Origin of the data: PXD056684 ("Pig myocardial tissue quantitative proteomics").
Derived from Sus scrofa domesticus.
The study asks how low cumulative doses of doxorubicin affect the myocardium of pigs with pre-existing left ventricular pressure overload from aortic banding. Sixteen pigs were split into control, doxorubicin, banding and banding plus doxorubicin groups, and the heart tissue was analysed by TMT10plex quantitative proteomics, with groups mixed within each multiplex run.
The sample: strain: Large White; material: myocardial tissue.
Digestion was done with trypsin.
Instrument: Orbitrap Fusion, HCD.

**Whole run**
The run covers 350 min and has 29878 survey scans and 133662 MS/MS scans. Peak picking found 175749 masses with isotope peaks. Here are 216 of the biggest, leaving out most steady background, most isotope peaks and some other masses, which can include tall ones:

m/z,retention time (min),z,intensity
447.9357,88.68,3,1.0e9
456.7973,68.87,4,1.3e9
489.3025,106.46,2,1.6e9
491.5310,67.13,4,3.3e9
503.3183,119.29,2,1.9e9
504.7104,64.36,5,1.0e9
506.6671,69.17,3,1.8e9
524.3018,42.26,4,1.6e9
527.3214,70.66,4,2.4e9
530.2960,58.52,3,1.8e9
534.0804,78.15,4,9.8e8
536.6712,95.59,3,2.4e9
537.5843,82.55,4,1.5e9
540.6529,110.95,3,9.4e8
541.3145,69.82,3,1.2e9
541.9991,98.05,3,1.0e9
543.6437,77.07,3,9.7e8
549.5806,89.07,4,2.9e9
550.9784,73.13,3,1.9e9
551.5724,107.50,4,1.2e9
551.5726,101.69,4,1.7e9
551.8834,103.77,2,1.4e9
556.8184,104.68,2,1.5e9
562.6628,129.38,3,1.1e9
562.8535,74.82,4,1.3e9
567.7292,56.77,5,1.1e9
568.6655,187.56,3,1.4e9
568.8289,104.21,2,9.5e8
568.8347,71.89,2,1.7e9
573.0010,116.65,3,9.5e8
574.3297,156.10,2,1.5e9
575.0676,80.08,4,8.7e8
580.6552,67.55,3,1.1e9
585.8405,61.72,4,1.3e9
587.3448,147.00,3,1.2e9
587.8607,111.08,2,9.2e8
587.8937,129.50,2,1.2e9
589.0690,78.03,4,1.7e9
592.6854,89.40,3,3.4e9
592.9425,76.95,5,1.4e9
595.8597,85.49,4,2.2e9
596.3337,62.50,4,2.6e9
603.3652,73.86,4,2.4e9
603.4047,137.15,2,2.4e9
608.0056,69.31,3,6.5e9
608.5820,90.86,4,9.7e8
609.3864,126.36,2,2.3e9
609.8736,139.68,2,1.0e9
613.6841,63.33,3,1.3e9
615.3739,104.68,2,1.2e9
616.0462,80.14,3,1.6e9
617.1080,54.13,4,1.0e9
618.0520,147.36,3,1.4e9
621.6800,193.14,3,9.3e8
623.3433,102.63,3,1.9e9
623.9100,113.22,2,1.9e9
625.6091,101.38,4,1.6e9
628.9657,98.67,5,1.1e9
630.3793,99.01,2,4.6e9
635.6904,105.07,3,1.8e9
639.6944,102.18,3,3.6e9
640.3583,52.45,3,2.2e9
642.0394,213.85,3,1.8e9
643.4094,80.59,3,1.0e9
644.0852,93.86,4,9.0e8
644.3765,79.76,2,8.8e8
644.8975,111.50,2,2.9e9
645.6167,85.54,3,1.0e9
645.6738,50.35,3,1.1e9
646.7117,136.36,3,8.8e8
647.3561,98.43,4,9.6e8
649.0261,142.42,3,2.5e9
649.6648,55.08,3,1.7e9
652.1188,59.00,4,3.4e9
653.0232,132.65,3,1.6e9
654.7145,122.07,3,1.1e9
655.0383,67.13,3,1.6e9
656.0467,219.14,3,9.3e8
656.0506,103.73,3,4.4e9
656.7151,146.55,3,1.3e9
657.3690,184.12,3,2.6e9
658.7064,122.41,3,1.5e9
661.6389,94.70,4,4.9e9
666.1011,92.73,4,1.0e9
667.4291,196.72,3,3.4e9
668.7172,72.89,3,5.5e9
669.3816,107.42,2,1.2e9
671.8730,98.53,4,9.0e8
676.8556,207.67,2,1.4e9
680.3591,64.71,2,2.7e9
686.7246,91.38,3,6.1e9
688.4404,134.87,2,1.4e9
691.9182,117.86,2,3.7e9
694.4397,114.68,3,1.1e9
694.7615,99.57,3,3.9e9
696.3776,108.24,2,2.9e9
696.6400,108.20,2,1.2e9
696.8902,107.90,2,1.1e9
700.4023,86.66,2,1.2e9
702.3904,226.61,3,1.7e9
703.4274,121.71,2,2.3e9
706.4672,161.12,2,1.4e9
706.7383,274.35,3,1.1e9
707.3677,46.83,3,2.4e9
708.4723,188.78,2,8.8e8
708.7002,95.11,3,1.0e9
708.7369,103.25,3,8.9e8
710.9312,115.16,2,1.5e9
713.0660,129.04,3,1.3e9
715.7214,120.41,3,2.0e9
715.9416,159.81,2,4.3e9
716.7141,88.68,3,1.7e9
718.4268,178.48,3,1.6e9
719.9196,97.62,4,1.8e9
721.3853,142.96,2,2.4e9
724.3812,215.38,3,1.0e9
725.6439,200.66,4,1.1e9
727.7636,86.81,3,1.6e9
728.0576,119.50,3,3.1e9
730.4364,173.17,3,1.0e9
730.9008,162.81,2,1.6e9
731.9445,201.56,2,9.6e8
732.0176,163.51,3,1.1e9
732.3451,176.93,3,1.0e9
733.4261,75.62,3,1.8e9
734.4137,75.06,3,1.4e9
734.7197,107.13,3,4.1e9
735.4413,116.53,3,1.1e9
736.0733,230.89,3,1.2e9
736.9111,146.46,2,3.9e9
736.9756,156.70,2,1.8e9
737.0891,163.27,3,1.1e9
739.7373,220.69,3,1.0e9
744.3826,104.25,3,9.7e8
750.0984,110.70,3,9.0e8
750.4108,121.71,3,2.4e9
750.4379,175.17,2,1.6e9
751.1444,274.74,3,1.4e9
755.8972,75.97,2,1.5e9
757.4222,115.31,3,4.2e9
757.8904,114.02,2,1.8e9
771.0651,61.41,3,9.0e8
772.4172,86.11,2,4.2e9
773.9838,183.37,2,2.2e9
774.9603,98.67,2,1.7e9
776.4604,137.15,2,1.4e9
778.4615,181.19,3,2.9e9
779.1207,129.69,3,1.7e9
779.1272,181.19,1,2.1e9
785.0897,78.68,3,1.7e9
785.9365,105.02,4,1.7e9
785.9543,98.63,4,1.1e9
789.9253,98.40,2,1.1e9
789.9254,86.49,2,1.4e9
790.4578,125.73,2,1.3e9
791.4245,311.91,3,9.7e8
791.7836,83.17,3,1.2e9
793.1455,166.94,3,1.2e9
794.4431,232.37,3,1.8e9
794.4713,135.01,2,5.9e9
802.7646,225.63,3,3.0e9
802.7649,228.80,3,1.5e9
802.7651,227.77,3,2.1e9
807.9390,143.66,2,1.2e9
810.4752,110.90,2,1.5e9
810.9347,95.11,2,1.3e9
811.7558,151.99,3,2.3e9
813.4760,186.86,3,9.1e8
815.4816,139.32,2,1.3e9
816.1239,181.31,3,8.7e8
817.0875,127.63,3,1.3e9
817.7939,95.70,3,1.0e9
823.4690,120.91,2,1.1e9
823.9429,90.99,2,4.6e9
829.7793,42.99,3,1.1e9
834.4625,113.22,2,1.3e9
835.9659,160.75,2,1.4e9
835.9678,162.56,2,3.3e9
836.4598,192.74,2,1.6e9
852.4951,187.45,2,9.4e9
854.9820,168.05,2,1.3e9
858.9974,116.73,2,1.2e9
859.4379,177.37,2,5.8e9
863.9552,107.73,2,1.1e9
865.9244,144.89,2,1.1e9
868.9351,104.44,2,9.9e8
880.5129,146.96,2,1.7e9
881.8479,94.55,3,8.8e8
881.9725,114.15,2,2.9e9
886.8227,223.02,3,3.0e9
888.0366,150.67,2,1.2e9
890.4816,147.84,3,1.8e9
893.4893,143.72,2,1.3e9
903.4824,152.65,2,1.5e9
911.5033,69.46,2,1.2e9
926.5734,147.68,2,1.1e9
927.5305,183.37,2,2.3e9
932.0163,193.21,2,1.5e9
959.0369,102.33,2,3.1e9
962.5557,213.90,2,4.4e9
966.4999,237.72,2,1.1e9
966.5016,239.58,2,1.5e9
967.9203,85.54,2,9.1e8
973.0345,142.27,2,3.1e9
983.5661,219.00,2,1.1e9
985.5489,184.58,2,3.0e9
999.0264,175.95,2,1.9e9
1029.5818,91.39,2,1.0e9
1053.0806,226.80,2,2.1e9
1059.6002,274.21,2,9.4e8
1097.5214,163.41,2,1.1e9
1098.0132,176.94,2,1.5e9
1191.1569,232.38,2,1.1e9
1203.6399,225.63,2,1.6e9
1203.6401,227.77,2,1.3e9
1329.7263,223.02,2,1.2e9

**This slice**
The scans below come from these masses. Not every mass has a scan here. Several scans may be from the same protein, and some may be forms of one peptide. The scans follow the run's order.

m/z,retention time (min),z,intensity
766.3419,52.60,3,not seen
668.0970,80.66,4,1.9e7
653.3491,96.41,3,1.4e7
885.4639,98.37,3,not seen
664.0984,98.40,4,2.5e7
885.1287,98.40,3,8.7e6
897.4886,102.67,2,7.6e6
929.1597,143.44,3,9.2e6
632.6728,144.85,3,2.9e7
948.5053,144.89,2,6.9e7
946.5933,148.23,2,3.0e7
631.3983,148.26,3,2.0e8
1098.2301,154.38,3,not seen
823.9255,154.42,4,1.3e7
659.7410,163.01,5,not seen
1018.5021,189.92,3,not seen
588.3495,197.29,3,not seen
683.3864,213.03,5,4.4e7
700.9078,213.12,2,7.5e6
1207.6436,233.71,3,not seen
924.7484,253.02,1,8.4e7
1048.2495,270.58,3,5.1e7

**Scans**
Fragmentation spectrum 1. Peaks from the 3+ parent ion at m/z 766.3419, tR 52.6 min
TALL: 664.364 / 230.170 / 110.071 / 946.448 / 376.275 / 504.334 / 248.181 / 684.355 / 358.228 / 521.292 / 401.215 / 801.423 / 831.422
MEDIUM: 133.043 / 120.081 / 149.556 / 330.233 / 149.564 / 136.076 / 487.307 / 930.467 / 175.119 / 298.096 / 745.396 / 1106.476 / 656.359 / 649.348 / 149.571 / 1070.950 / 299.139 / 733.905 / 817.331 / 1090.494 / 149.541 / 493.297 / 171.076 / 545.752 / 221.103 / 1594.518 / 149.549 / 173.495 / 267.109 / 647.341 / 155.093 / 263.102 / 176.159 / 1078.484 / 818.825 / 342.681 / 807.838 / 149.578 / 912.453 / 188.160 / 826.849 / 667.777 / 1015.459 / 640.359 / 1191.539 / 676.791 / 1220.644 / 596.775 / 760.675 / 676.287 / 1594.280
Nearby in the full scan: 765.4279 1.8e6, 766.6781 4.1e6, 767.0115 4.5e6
Putative peptide: [+229.1629]-QYYFDC[+57.0215]TC[+57.0215]EHC[+57.0215]QK[+229.1629], firm, 99%
Interpreted peaks: 110.071 (imm H), 120.081 (imm F), 133.043 (imm C(cam)), 136.076 (imm Y), 230.170 (intact tag), 263.102 (internal-FD), 267.109 (internal-EH), 298.096 (internal-HC[+57.0215]), 330.233 (a1), 358.228 (b1), 376.275 (y1), 401.215 (y4 2+), 487.307 (y2-NH3), 493.297 (a2), 504.334 (y2), 521.292 (b2), 545.752 (y6 2+), 647.341 (y3-NH3), 656.359 (a3), 664.364 (y3), 667.777 (y8-NH3 2+), 676.287 (y8 2+), 676.791 (y8 2+ isotope), 684.355 (b3), 760.675 (precursor-NH3 3+), 801.423 (y4), 817.331 (b10 2+), 831.422 (b4), 912.453 (y5-H2O), 930.467 (y5), 946.448 (b5), 1078.484 (a6), 1090.494 (y6), 1106.476 (b6), 1191.539 (y7)

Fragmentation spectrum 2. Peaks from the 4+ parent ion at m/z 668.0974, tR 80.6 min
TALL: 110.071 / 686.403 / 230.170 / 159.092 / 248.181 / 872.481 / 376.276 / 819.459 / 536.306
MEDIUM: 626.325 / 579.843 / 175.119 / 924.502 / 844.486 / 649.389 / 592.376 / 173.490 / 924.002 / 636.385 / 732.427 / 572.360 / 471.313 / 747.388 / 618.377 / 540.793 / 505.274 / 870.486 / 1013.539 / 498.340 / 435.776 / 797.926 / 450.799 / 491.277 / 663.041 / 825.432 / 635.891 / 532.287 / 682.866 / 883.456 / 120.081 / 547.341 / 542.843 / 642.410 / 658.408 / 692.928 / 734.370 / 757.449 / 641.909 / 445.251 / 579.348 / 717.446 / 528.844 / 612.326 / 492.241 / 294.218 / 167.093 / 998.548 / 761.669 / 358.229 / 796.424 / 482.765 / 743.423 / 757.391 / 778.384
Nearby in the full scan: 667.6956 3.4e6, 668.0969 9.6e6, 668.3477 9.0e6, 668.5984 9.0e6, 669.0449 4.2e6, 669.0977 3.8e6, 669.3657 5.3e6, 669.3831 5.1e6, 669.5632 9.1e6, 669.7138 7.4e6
Putative peptide: [+229.1629]-AGLTNWHAGNIEVGHSM[+15.9949]IC[+57.0215]K[+229.1629], firm, 99%
Interpreted peaks: 110.071 (imm H), 159.092 (imm W), 230.170 (intact tag), 358.229 (b2), 376.276 (y1), 471.313 (b3), 505.274 (b7 2+), 536.306 (y2), 540.793 (b8 2+), 572.360 (b4), 626.325 (b10 2+), 649.389 (y3), 658.408 (a5), 682.866 (b11 2+), 686.403 (b5), 732.427 (y4-CH4SO), 747.388 (b12 2+), 796.424 (y4), 819.459 (y5-CH4SO), 825.432 (b14 2+), 844.486 (a6), 872.481 (b6), 883.456 (y5), 1013.539 (y7-CH4SO)

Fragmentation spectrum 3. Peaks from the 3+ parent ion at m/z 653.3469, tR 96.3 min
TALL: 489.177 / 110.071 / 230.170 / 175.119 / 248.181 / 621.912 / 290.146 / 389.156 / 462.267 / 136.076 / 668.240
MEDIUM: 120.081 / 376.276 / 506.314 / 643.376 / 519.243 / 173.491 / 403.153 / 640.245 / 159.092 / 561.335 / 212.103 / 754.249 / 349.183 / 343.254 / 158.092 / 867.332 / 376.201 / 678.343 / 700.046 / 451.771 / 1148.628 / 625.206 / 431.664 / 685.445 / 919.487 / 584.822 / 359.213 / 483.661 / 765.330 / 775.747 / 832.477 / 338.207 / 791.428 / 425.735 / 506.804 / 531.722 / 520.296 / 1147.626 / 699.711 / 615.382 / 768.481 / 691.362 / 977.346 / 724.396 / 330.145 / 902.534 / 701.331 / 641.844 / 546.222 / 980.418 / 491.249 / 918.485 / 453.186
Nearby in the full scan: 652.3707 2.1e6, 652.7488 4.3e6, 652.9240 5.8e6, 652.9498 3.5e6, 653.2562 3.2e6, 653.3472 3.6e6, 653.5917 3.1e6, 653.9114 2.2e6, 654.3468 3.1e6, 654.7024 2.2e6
Putative peptide: [+229.1629]-LYHPNNAQLGMAIMR, firm, 99%
Interpreted peaks: 110.071 (imm H), 136.076 (imm Y), 158.092 (y1-NH3), 175.119 (y1), 230.170 (intact tag), 343.254 (b1), 506.314 (b2), 615.382 (a3), 643.376 (b3), 678.343 (y6), 791.428 (y7), 919.487 (y8)

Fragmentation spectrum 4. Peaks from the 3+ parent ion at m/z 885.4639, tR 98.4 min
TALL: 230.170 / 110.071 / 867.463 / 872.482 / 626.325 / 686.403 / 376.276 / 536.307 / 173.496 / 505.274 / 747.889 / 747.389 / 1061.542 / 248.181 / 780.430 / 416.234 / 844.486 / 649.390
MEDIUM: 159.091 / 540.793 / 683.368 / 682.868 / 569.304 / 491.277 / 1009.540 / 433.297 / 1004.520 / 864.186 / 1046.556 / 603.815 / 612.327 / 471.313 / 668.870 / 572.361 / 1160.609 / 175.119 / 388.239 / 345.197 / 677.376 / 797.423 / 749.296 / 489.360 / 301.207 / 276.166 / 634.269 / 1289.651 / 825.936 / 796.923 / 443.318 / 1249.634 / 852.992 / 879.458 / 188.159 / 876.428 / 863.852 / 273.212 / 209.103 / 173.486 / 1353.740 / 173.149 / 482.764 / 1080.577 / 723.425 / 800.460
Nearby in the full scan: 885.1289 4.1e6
Putative peptide: [+229.1629]-AGLTNWHAGNIEVGHSMIC[+57.0215]K[+229.1629] as its M+1 isotope, firm, 99%
Interpreted peaks: 110.071 (imm H), 159.091 (imm W), 209.103 (internal-HA), 230.170 (intact tag), 273.212 (a1), 301.207 (b1), 376.276 (y1), 443.318 (a3), 471.313 (b3), 505.274 (b7 2+), 536.307 (y2), 540.793 (b8 2+), 569.304 (b9 2+), 572.361 (b4), 626.325 (b10 2+), 649.390 (y3), 682.868 (b11 2+), 683.368 (b11 2+ isotope), 686.403 (b5), 747.389 (b12 2+), 747.889 (b12 2+ isotope), 780.430 (y4), 796.923 (b13 2+), 797.423 (b13 2+ isotope), 844.486 (a6), 867.463 (y5), 872.482 (b6), 879.458 (precursor-NH3 3+), 1004.520 (y6), 1009.540 (b7), 1061.542 (y7), 1080.577 (b8), 1160.609 (y8), 1289.651 (y9)

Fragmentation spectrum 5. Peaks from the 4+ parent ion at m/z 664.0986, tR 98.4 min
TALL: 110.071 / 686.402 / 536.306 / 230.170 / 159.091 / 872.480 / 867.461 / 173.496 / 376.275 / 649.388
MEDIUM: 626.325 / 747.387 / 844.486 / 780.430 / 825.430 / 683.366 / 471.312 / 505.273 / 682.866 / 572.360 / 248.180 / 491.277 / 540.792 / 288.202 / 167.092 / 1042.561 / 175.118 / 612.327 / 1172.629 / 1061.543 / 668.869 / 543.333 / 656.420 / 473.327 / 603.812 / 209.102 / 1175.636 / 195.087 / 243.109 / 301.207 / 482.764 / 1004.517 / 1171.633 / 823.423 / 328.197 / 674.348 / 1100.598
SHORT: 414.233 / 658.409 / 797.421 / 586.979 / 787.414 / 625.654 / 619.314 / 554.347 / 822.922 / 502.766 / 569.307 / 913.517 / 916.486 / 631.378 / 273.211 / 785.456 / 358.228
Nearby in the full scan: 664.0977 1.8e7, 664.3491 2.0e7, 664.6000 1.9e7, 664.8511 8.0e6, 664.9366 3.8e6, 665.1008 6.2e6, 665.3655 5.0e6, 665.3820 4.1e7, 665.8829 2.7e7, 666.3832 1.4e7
Compared with scan 2, this peptide measures about 16.00 Da lighter. The peaks in common include that scan's b8 2+, b10 2+, b11 2+, b12 2+, b14 2+, y1, y2 and y3. Shifted by that mass: that scan's y4 to 780.430, y5 to 867.461.
Putative peptide: [+229.1629]-AGLTNWHAGNIEVGHSMIC[+57.0215]K[+229.1629], firm, 99%
Interpreted peaks: 110.071 (imm H), 159.091 (imm W), 167.092 (internal-GH-CO), 195.087 (internal-GH), 209.102 (internal-HA), 230.170 (intact tag), 243.109 (internal-AGN), 273.211 (a1), 301.207 (b1), 358.228 (b2), 376.275 (y1), 471.312 (b3), 502.766 (y6 2+), 505.273 (b7 2+), 536.306 (y2), 540.792 (b8 2+), 554.347 (b4-H2O), 569.307 (b9 2+), 572.360 (b4), 626.325 (b10 2+), 631.378 (y3-H2O), 649.388 (y3), 658.409 (a5), 674.348 (b11-NH3 2+), 682.866 (b11 2+), 683.366 (b11 2+ isotope), 686.402 (b5), 747.387 (b12 2+), 780.430 (y4), 822.922 (y13 2+), 823.423 (y13 2+ isotope), 825.430 (b14 2+), 844.486 (a6), 867.461 (y5), 872.480 (b6), 1004.517 (y6), 1061.543 (y7)

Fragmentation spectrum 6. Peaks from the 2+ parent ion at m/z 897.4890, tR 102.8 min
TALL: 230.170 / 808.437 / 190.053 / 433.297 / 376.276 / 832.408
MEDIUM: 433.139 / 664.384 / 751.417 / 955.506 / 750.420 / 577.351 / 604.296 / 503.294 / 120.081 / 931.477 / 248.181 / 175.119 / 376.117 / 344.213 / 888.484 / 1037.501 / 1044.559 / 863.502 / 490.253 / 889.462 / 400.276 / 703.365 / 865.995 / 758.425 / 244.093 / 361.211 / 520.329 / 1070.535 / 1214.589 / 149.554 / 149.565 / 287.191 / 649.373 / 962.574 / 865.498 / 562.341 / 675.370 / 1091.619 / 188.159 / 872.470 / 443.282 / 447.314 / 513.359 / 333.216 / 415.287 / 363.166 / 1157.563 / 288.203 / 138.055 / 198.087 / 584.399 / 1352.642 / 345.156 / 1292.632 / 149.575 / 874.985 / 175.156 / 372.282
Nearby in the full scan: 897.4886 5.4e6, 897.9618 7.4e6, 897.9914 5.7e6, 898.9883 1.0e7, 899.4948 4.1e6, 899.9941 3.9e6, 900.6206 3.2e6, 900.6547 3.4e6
Putative peptide: [+229.1629]-MENVEVITSEGK[+229.1629], firm, 99%
Interpreted peaks: 230.170 (intact tag), 333.216 (a1), 361.211 (b1), 376.276 (y1), 415.287 (y2-H2O), 433.297 (y2), 490.253 (b2), 562.341 (y3), 604.296 (b3), 649.373 (y4), 675.370 (a4), 703.365 (b4), 750.420 (y5), 832.408 (b5), 863.502 (y6), 888.484 (precursor-H2O 2+), 931.477 (b6), 962.574 (y7), 1044.559 (b7), 1091.619 (y8)

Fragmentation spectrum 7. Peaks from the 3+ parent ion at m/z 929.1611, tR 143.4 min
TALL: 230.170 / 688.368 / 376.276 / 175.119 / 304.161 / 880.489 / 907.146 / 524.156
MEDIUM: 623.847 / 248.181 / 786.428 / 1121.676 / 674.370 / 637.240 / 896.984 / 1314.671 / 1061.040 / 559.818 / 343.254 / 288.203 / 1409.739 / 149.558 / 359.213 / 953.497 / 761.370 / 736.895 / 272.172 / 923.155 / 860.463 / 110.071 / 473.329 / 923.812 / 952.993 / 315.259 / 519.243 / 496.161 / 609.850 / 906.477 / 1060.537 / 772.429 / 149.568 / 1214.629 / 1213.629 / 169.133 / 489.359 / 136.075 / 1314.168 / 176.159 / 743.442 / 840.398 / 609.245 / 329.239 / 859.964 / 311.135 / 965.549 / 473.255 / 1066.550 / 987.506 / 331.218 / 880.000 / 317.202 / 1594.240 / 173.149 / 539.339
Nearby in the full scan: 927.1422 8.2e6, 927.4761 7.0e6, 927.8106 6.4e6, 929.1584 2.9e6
Putative peptide: [+229.1629]-EC[+57.0215]LEK[+229.1629]QEPVFADTNIYTLR as its M+1 isotope, firm, 99%
Interpreted peaks: 136.075 (imm Y), 175.119 (y1), 230.170 (intact tag), 288.203 (y2), 331.218 (a1), 359.213 (b1), 519.243 (b2), 559.818 (b5 2+), 623.847 (b6 2+), 688.368 (b7 2+), 736.895 (b8 2+), 761.370 (b4), 786.428 (b9 2+), 859.964 (b10 2+), 860.463 (b10 2+ isotope), 880.489 (y7), 923.155 (precursor-NH3 3+), 952.993 (b12 2+), 953.497 (b12 2+ isotope), 1060.537 (b14 2+), 1061.040 (b14 2+ isotope), 1066.550 (y9), 1213.629 (y10), 1214.629 (y10 isotope), 1409.739 (y12)

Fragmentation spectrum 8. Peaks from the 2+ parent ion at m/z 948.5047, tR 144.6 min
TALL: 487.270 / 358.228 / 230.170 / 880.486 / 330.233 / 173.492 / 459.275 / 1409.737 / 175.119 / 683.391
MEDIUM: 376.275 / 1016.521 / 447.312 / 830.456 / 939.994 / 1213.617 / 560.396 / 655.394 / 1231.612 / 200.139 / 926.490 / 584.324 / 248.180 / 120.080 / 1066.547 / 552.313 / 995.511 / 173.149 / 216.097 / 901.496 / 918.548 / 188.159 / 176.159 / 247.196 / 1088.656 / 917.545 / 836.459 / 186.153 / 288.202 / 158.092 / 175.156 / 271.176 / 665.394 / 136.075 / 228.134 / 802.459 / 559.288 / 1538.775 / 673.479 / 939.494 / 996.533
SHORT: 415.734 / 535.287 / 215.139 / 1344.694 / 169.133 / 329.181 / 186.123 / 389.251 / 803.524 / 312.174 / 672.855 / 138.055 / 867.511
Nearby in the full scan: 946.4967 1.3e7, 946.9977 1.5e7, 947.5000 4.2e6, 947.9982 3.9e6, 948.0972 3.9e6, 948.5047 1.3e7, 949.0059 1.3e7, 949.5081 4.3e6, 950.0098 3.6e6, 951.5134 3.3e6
Putative peptide: [+229.1629]-QEPVFADTNIYTLR, firm, 99%
Interpreted peaks: 120.080 (imm F), 136.075 (imm Y), 158.092 (y1-NH3), 175.119 (y1), 200.139 (internal-NI-CO), 215.139 (internal-TL), 216.097 (internal-TN), 228.134 (internal-NI), 230.170 (intact tag), 271.176 (y2-NH3), 288.202 (y2), 329.181 (internal-TNI), 330.233 (a1), 358.228 (b1), 389.251 (y3), 459.275 (a2), 487.270 (b2), 535.287 (y4-NH3), 552.313 (y4), 584.324 (b3), 655.394 (a4), 665.394 (y5), 683.391 (b4), 802.459 (a5), 830.456 (b5), 880.486 (y7), 901.496 (b6), 939.494 (precursor-H2O 2+), 939.994 (precursor-NH3 2+), 995.511 (y8), 1016.521 (b7), 1066.547 (y9), 1213.617 (y10), 1231.612 (b9), 1344.694 (b10), 1409.737 (y12), 1538.775 (y13)

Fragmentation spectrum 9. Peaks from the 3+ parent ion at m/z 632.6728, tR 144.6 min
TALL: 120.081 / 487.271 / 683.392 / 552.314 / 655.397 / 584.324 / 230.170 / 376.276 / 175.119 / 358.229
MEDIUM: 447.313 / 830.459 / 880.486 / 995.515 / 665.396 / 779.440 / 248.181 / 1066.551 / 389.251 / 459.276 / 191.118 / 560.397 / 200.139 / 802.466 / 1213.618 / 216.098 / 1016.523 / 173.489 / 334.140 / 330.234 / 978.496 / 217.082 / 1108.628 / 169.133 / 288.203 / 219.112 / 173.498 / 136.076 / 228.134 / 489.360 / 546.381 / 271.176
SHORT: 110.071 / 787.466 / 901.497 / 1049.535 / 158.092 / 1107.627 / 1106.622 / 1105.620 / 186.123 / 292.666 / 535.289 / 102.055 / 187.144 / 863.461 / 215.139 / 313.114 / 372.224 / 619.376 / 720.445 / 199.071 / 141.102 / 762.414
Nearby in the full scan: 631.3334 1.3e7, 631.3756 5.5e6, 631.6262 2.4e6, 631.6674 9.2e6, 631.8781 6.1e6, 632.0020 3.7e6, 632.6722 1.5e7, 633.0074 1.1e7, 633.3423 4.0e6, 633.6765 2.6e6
Same neutral mass as scan 8, in a different charge state and at about the same time. Recurring here: scan 8's y2, y3, y4, y5, y7, y8, y9 and y10.
Putative peptide: [+229.1629]-QEPVFADTNIYTLR, firm, 99%
Interpreted peaks: 102.055 (imm E), 120.081 (imm F), 136.076 (imm Y), 158.092 (y1-NH3), 175.119 (y1), 186.123 (y3-H2O 2+), 187.144 (internal-TL-CO), 191.118 (internal-FA-CO), 199.071 (internal-DT-H2O), 200.139 (internal-NI-CO), 215.139 (internal-TL), 216.098 (internal-TN), 217.082 (internal-DT), 219.112 (internal-FA), 228.134 (internal-NI), 230.170 (intact tag), 271.176 (y2-NH3), 288.203 (y2), 330.234 (a1), 334.140 (internal-FAD), 358.229 (b1), 372.224 (y3-NH3), 389.251 (y3), 459.276 (a2), 487.271 (b2), 535.289 (y4-NH3), 552.314 (y4), 584.324 (b3), 655.397 (a4), 665.396 (y5), 683.392 (b4), 762.414 (y6-NH3), 779.440 (y6), 802.466 (a5), 830.459 (b5), 863.461 (y7-NH3), 880.486 (y7), 901.497 (b6), 978.496 (y8-NH3), 995.515 (y8), 1016.523 (b7), 1049.535 (y9-NH3), 1066.551 (y9), 1213.618 (y10)

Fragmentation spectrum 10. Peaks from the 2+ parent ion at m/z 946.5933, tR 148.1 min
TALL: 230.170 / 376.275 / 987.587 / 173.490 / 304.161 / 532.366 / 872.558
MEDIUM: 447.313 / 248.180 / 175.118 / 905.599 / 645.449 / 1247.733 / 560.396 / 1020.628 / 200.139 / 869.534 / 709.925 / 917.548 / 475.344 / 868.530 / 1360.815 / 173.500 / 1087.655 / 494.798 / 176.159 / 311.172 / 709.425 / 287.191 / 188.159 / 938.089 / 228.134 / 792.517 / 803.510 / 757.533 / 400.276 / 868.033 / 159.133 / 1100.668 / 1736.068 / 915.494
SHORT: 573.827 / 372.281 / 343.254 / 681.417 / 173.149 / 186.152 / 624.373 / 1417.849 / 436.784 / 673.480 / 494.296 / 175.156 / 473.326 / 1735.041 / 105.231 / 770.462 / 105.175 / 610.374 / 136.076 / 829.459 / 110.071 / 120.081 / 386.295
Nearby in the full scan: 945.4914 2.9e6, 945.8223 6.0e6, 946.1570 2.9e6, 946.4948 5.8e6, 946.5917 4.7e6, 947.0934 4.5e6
Putative peptide: [+229.1629]-GLK[+229.1629]DDLFLGVK[+229.1629], firm, 99%
Interpreted peaks: 120.081 (imm F), 230.170 (intact tag), 287.191 (b1), 372.281 (a2), 376.275 (y1), 400.276 (b2), 475.344 (y2), 494.296 (b5 2+), 532.366 (y3), 624.373 (b7 2+), 645.449 (y4), 709.425 (b9 2+), 709.925 (b9 2+ isotope), 757.533 (b3), 792.517 (y5), 872.558 (b4), 905.599 (y6), 938.089 (precursor-NH3 2+), 987.587 (b5), 1020.628 (y7), 1100.668 (b6), 1247.733 (b7), 1360.815 (b8), 1417.849 (b9)

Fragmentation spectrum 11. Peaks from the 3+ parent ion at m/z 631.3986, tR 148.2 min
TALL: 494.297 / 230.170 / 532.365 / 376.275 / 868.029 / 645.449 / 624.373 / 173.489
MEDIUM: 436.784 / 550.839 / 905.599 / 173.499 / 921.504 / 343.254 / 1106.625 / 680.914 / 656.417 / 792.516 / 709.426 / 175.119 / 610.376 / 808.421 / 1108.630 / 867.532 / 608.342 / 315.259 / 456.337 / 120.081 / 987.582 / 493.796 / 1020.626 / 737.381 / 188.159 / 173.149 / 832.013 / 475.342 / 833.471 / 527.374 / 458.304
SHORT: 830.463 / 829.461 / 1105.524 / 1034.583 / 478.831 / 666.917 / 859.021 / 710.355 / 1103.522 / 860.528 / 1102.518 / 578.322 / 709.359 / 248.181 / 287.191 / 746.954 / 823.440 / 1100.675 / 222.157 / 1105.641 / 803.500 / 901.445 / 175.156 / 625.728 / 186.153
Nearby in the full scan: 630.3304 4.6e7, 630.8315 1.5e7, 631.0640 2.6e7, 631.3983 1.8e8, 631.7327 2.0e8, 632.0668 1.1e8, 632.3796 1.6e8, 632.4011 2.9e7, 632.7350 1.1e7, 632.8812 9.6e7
The same neutral mass as scan 10, at another charge and at about the same time. Shared peaks include scan 10's b9 2+, y1, y2, y3, y4, y5, y6 and y7.
Putative peptide: [+229.1629]-GLK[+229.1629]DDLFLGVK[+229.1629], firm, 99%
Interpreted peaks: 120.081 (imm F), 230.170 (intact tag), 287.191 (b1), 376.275 (y1), 436.784 (b4 2+), 475.342 (y2), 494.297 (b5 2+), 532.365 (y3), 550.839 (b6 2+), 624.373 (b7 2+), 625.728 (precursor-NH3 3+), 645.449 (y4), 680.914 (b8 2+), 709.426 (b9 2+), 746.954 (y9 2+), 792.516 (y5), 803.500 (y10 2+), 905.599 (y6), 987.582 (b5), 1020.626 (y7), 1100.675 (b6)

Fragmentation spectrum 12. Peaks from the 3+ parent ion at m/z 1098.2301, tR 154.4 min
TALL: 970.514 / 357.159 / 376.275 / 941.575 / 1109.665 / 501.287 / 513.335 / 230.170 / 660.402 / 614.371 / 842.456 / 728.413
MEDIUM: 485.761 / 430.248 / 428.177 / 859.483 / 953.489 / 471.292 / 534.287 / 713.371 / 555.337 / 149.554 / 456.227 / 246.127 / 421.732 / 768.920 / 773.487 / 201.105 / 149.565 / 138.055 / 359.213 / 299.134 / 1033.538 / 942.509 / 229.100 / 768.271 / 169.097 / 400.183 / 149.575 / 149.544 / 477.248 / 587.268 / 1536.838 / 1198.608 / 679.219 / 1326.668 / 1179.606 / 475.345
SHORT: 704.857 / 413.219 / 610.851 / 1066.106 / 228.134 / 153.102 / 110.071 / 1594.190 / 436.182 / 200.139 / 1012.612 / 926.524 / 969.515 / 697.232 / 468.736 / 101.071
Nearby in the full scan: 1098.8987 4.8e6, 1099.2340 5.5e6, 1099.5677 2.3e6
Putative peptide: [+229.1629]-EAALNNQPMQVMAEPSNEPAPALFHK[+229.1629], firm, 99%
Interpreted peaks: 101.071 (imm Q), 110.071 (imm H), 169.097 (internal-PA), 200.139 (internal-LN-CO), 201.105 (internal-PM-CO), 228.134 (internal-LN), 229.100 (internal-PM), 230.170 (intact tag), 299.134 (internal-PSN), 357.159 (internal-QPM), 359.213 (b1), 376.275 (y1), 428.177 (internal-EPSN), 430.248 (b2), 456.227 (internal-PMQV), 471.292 (y6 2+), 501.287 (b3), 513.335 (y2), 555.337 (y8 2+), 587.268 (internal-PMQVM), 610.851 (y9-H2O 2+), 614.371 (b4), 660.402 (y3), 728.413 (b5), 768.920 (y12 2+), 773.487 (y4), 842.456 (b6), 941.575 (y6), 953.489 (b7-NH3), 970.514 (b7), 1012.612 (y7), 1109.665 (y8), 1198.608 (b9), 1326.668 (b10), 1536.838 (y12)

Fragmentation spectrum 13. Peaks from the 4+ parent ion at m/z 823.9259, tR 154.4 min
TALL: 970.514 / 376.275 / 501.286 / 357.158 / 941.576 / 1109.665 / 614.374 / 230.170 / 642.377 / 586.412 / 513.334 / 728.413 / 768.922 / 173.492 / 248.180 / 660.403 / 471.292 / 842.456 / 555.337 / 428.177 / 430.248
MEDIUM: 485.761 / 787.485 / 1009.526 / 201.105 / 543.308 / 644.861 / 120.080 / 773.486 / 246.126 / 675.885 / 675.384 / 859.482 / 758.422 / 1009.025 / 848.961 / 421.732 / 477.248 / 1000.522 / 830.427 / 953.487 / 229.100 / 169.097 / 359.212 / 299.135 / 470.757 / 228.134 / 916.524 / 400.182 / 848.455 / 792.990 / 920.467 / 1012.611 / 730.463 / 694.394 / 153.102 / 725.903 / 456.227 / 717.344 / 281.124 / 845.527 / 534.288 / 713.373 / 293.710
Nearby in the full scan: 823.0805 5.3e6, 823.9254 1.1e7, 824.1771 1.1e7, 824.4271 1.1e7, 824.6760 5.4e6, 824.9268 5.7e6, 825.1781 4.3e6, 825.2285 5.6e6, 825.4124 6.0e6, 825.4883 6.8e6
The same neutral mass as scan 12, at another charge and at about the same time. The peaks in common include scan 12's y3, y4, y6, y6 2+, y7, y8, y8 2+ and y12 2+.
Putative peptide: [+229.1629]-EAALNNQPMQVMAEPSNEPAPALFHK[+229.1629], firm, 99%
Interpreted peaks: 120.080 (imm F), 169.097 (internal-PA), 201.105 (internal-PM-CO), 228.134 (internal-LN), 229.100 (internal-PM), 230.170 (intact tag), 281.124 (internal-PSN-H2O), 299.135 (internal-PSN), 357.158 (internal-QPM), 359.212 (b1), 376.275 (y1), 428.177 (internal-EPSN), 430.248 (b2), 456.227 (internal-PMQV), 471.292 (y6 2+), 501.286 (b3), 513.334 (y2), 555.337 (y8 2+), 614.374 (b4), 660.403 (y3), 728.413 (b5), 768.922 (y12 2+), 773.486 (y4), 842.456 (b6), 941.576 (y6), 953.487 (b7-NH3), 970.514 (b7), 1012.611 (y7), 1109.665 (y8)

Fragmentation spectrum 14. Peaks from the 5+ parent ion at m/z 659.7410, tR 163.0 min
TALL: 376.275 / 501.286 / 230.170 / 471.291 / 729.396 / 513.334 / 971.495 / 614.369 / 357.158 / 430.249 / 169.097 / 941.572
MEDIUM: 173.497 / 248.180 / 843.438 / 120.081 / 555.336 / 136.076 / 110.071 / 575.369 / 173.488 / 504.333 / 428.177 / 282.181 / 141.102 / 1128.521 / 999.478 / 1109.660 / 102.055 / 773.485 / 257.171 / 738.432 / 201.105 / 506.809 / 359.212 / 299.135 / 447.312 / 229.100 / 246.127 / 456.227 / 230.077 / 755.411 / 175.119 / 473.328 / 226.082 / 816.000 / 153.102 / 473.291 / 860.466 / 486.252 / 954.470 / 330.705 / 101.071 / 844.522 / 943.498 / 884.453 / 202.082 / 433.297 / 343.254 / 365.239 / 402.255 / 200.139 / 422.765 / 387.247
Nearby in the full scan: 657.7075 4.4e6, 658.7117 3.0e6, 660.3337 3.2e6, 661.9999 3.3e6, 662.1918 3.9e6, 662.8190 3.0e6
Putative peptide: [+229.1629]-EAALN[+0.9840]NQPMQVMAEPSNEPAPALFHK[+229.1629] as its M+1 isotope, good, 90%
Interpreted peaks: 101.071 (imm Q), 102.055 (imm E), 110.071 (imm H), 120.081 (imm F), 141.102 (internal-PA-CO), 169.097 (internal-PA), 201.105 (internal-PM-CO), 202.082 (internal-SN), 229.100 (internal-PM), 230.077 (internal-N[+0.9840]N), 230.170 (intact tag), 257.171 (y2 2+), 282.181 (y5 3+), 299.135 (internal-PSN), 330.705 (y3 2+), 357.158 (internal-QPM), 359.212 (b1), 376.275 (y1), 387.247 (y4 2+), 402.255 (a2), 422.765 (y5 2+), 428.177 (internal-EPSN), 430.249 (b2), 456.227 (internal-PMQV), 471.291 (y6 2+), 473.291 (a3), 501.286 (b3), 506.809 (y7 2+), 513.334 (y2), 555.336 (y8 2+), 614.369 (b4), 729.396 (b5), 773.485 (y4), 843.438 (b6), 844.522 (y5), 941.572 (y6), 943.498 (a7), 954.470 (b7-NH3), 971.495 (b7), 1109.660 (y8)

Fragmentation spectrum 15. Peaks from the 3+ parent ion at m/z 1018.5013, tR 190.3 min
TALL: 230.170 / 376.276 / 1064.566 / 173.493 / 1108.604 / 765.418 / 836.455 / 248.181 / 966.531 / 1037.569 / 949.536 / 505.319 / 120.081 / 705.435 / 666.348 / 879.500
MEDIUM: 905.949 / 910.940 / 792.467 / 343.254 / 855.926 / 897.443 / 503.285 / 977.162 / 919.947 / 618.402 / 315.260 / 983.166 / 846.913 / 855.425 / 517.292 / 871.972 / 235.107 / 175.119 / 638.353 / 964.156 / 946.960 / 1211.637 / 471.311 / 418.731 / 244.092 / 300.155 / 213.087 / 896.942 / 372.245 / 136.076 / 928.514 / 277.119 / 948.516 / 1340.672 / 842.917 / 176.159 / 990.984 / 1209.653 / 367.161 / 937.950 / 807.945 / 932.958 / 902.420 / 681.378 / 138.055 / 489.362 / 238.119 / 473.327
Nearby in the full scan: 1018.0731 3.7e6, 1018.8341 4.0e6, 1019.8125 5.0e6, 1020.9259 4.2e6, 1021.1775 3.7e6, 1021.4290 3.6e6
Putative peptide: none found

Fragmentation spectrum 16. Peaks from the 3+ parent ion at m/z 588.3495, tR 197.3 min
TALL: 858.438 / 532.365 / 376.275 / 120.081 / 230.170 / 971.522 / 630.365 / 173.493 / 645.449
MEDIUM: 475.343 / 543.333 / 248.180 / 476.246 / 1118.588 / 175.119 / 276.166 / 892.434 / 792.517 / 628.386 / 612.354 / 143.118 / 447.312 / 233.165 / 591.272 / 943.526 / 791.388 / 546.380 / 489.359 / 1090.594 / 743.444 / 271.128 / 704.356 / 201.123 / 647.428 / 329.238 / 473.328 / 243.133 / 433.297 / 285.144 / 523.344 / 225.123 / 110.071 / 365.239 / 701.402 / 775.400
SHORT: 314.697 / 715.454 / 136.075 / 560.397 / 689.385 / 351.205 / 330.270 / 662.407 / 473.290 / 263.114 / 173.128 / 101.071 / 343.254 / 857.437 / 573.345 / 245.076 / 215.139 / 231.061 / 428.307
Relative to scan 10, this peptide measures about 129.15 Da lighter. Recurring here: scan 10's y1, y2, y3, y4 and y5. Shifted by that mass: that scan's b3 to 628.386, b5 to 858.438, b6 to 971.522, b7 to 1118.588.
Putative peptide: [+229.1629]-GLK[+100.0160]DDLFLGVK[+229.1629], good, 90%
Interpreted peaks: 120.081 (imm F), 230.170 (intact tag), 231.061 (internal-DD), 314.697 (b3 2+), 376.275 (y1), 475.343 (y2), 532.365 (y3), 628.386 (b3), 645.449 (y4), 792.517 (y5), 858.438 (b5), 943.526 (a6), 971.522 (b6), 1090.594 (a7), 1118.588 (b7)

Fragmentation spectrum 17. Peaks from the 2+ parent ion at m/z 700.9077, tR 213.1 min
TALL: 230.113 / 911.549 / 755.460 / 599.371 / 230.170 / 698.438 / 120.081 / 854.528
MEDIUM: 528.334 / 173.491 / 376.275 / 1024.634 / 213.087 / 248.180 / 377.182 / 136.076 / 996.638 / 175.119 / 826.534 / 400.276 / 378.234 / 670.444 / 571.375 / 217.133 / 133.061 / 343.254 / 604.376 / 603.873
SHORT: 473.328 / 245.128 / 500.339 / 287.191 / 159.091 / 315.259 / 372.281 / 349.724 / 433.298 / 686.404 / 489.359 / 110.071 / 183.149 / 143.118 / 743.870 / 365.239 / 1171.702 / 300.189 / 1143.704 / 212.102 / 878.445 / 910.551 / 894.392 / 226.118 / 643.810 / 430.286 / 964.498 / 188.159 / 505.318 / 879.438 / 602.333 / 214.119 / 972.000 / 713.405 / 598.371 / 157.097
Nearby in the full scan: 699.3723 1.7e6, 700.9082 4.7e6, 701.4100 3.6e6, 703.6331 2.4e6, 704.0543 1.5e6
Putative peptide: [+229.1629]-GLQAVGVGIFPN, firm, 99%
Interpreted peaks: 120.081 (imm F), 133.061 (y1), 157.097 (internal-VG), 212.102 (y2-H2O), 213.087 (y2-NH3), 214.119 (internal-GVG), 217.133 (internal-FP-CO), 230.113 (y2), 230.170 (intact tag), 245.128 (internal-FP), 287.191 (b1), 372.281 (a2), 377.182 (y3), 400.276 (b2), 500.339 (a3), 528.334 (b3), 571.375 (a4), 599.371 (b4), 670.444 (a5), 698.438 (b5), 755.460 (b6), 826.534 (a7), 854.528 (b7), 911.549 (b8), 996.638 (a9), 1024.634 (b9), 1143.704 (a10), 1171.702 (b10)

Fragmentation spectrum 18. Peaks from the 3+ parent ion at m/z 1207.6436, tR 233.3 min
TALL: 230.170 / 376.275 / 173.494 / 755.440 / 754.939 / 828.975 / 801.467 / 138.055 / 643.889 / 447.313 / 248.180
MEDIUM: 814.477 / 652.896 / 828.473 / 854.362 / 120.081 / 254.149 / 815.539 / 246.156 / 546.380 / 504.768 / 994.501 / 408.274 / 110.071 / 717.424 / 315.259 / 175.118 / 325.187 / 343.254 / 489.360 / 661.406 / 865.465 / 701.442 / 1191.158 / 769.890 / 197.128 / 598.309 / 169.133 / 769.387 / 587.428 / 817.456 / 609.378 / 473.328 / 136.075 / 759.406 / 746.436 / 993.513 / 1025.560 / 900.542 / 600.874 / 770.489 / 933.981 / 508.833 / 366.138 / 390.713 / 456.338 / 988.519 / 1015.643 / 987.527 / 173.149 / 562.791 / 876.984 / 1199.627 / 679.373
Putative peptide: no confident match

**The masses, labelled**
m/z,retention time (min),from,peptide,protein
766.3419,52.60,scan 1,[+229.1629]-QYYFDC[+57.0215]TC[+57.0215]EHC[+57.0215]QK[+229.1629],[histone H3]-lysine(4) N-trimethyltransferase (A0A8D0IWG3)
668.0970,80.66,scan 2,[+229.1629]-AGLTNWHAGNIEVGHSM[+15.9949]IC[+57.0215]K[+229.1629],[histone H3]-lysine(4) N-trimethyltransferase (A0A8D0IWG3)
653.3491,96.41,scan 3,[+229.1629]-LYHPNNAQLGMAIMR,[histone H3]-lysine(4) N-trimethyltransferase (A0A8D0IWG3)
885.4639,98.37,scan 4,[+229.1629]-AGLTNWHAGNIEVGHSMIC[+57.0215]K[+229.1629] as its M+1 isotope,[histone H3]-lysine(4) N-trimethyltransferase (A0A8D0IWG3)
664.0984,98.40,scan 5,[+229.1629]-AGLTNWHAGNIEVGHSMIC[+57.0215]K[+229.1629],[histone H3]-lysine(4) N-trimethyltransferase (A0A8D0IWG3)
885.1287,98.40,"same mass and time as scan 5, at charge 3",[+229.1629]-AGLTNWHAGNIEVGHSMIC[+57.0215]K[+229.1629],[histone H3]-lysine(4) N-trimethyltransferase (A0A8D0IWG3)
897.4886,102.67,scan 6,[+229.1629]-MENVEVITSEGK[+229.1629],[histone H3]-lysine(4) N-trimethyltransferase (A0A8D0IWG3)
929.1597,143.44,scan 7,[+229.1629]-EC[+57.0215]LEK[+229.1629]QEPVFADTNIYTLR as its M+1 isotope,[histone H3]-lysine(4) N-trimethyltransferase (A0A8D0IWG3)
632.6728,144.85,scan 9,[+229.1629]-QEPVFADTNIYTLR,[histone H3]-lysine(4) N-trimethyltransferase (A0A8D0IWG3)
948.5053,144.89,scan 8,[+229.1629]-QEPVFADTNIYTLR,[histone H3]-lysine(4) N-trimethyltransferase (A0A8D0IWG3)
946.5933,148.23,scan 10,[+229.1629]-GLK[+229.1629]DDLFLGVK[+229.1629],[histone H3]-lysine(4) N-trimethyltransferase (A0A8D0IWG3)
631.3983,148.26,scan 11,[+229.1629]-GLK[+229.1629]DDLFLGVK[+229.1629],[histone H3]-lysine(4) N-trimethyltransferase (A0A8D0IWG3)
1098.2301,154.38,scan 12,[+229.1629]-EAALNNQPMQVMAEPSNEPAPALFHK[+229.1629],[histone H3]-lysine(4) N-trimethyltransferase (A0A8D0IWG3)
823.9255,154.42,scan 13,[+229.1629]-EAALNNQPMQVMAEPSNEPAPALFHK[+229.1629],[histone H3]-lysine(4) N-trimethyltransferase (A0A8D0IWG3)
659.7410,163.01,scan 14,[+229.1629]-EAALN[+0.9840]NQPMQVMAEPSNEPAPALFHK[+229.1629] as its M+1 isotope,[histone H3]-lysine(4) N-trimethyltransferase (A0A8D0IWG3)
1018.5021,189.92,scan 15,no label,-
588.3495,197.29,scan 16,[+229.1629]-GLK[+100.0160]DDLFLGVK[+229.1629],[histone H3]-lysine(4) N-trimethyltransferase (A0A8D0IWG3)
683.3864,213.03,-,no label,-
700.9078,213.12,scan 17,[+229.1629]-GLQAVGVGIFPN,[histone H3]-lysine(4) N-trimethyltransferase (A0A8D0IWG3)
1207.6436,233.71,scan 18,no label,-
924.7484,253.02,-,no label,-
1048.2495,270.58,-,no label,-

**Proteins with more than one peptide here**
- Scans 1, 2, 3, 4, 5, 6, 7, 8, 9, 10, 11, 12, 13, 14, 16 and 17: 9 peptides of [histone H3]-lysine(4) N-trimethyltransferase (A0A8D0IWG3). These scans cover residues 6-17, 238-249, 318-341, 383-401, 433-467 and 512-537 of its 539 residues.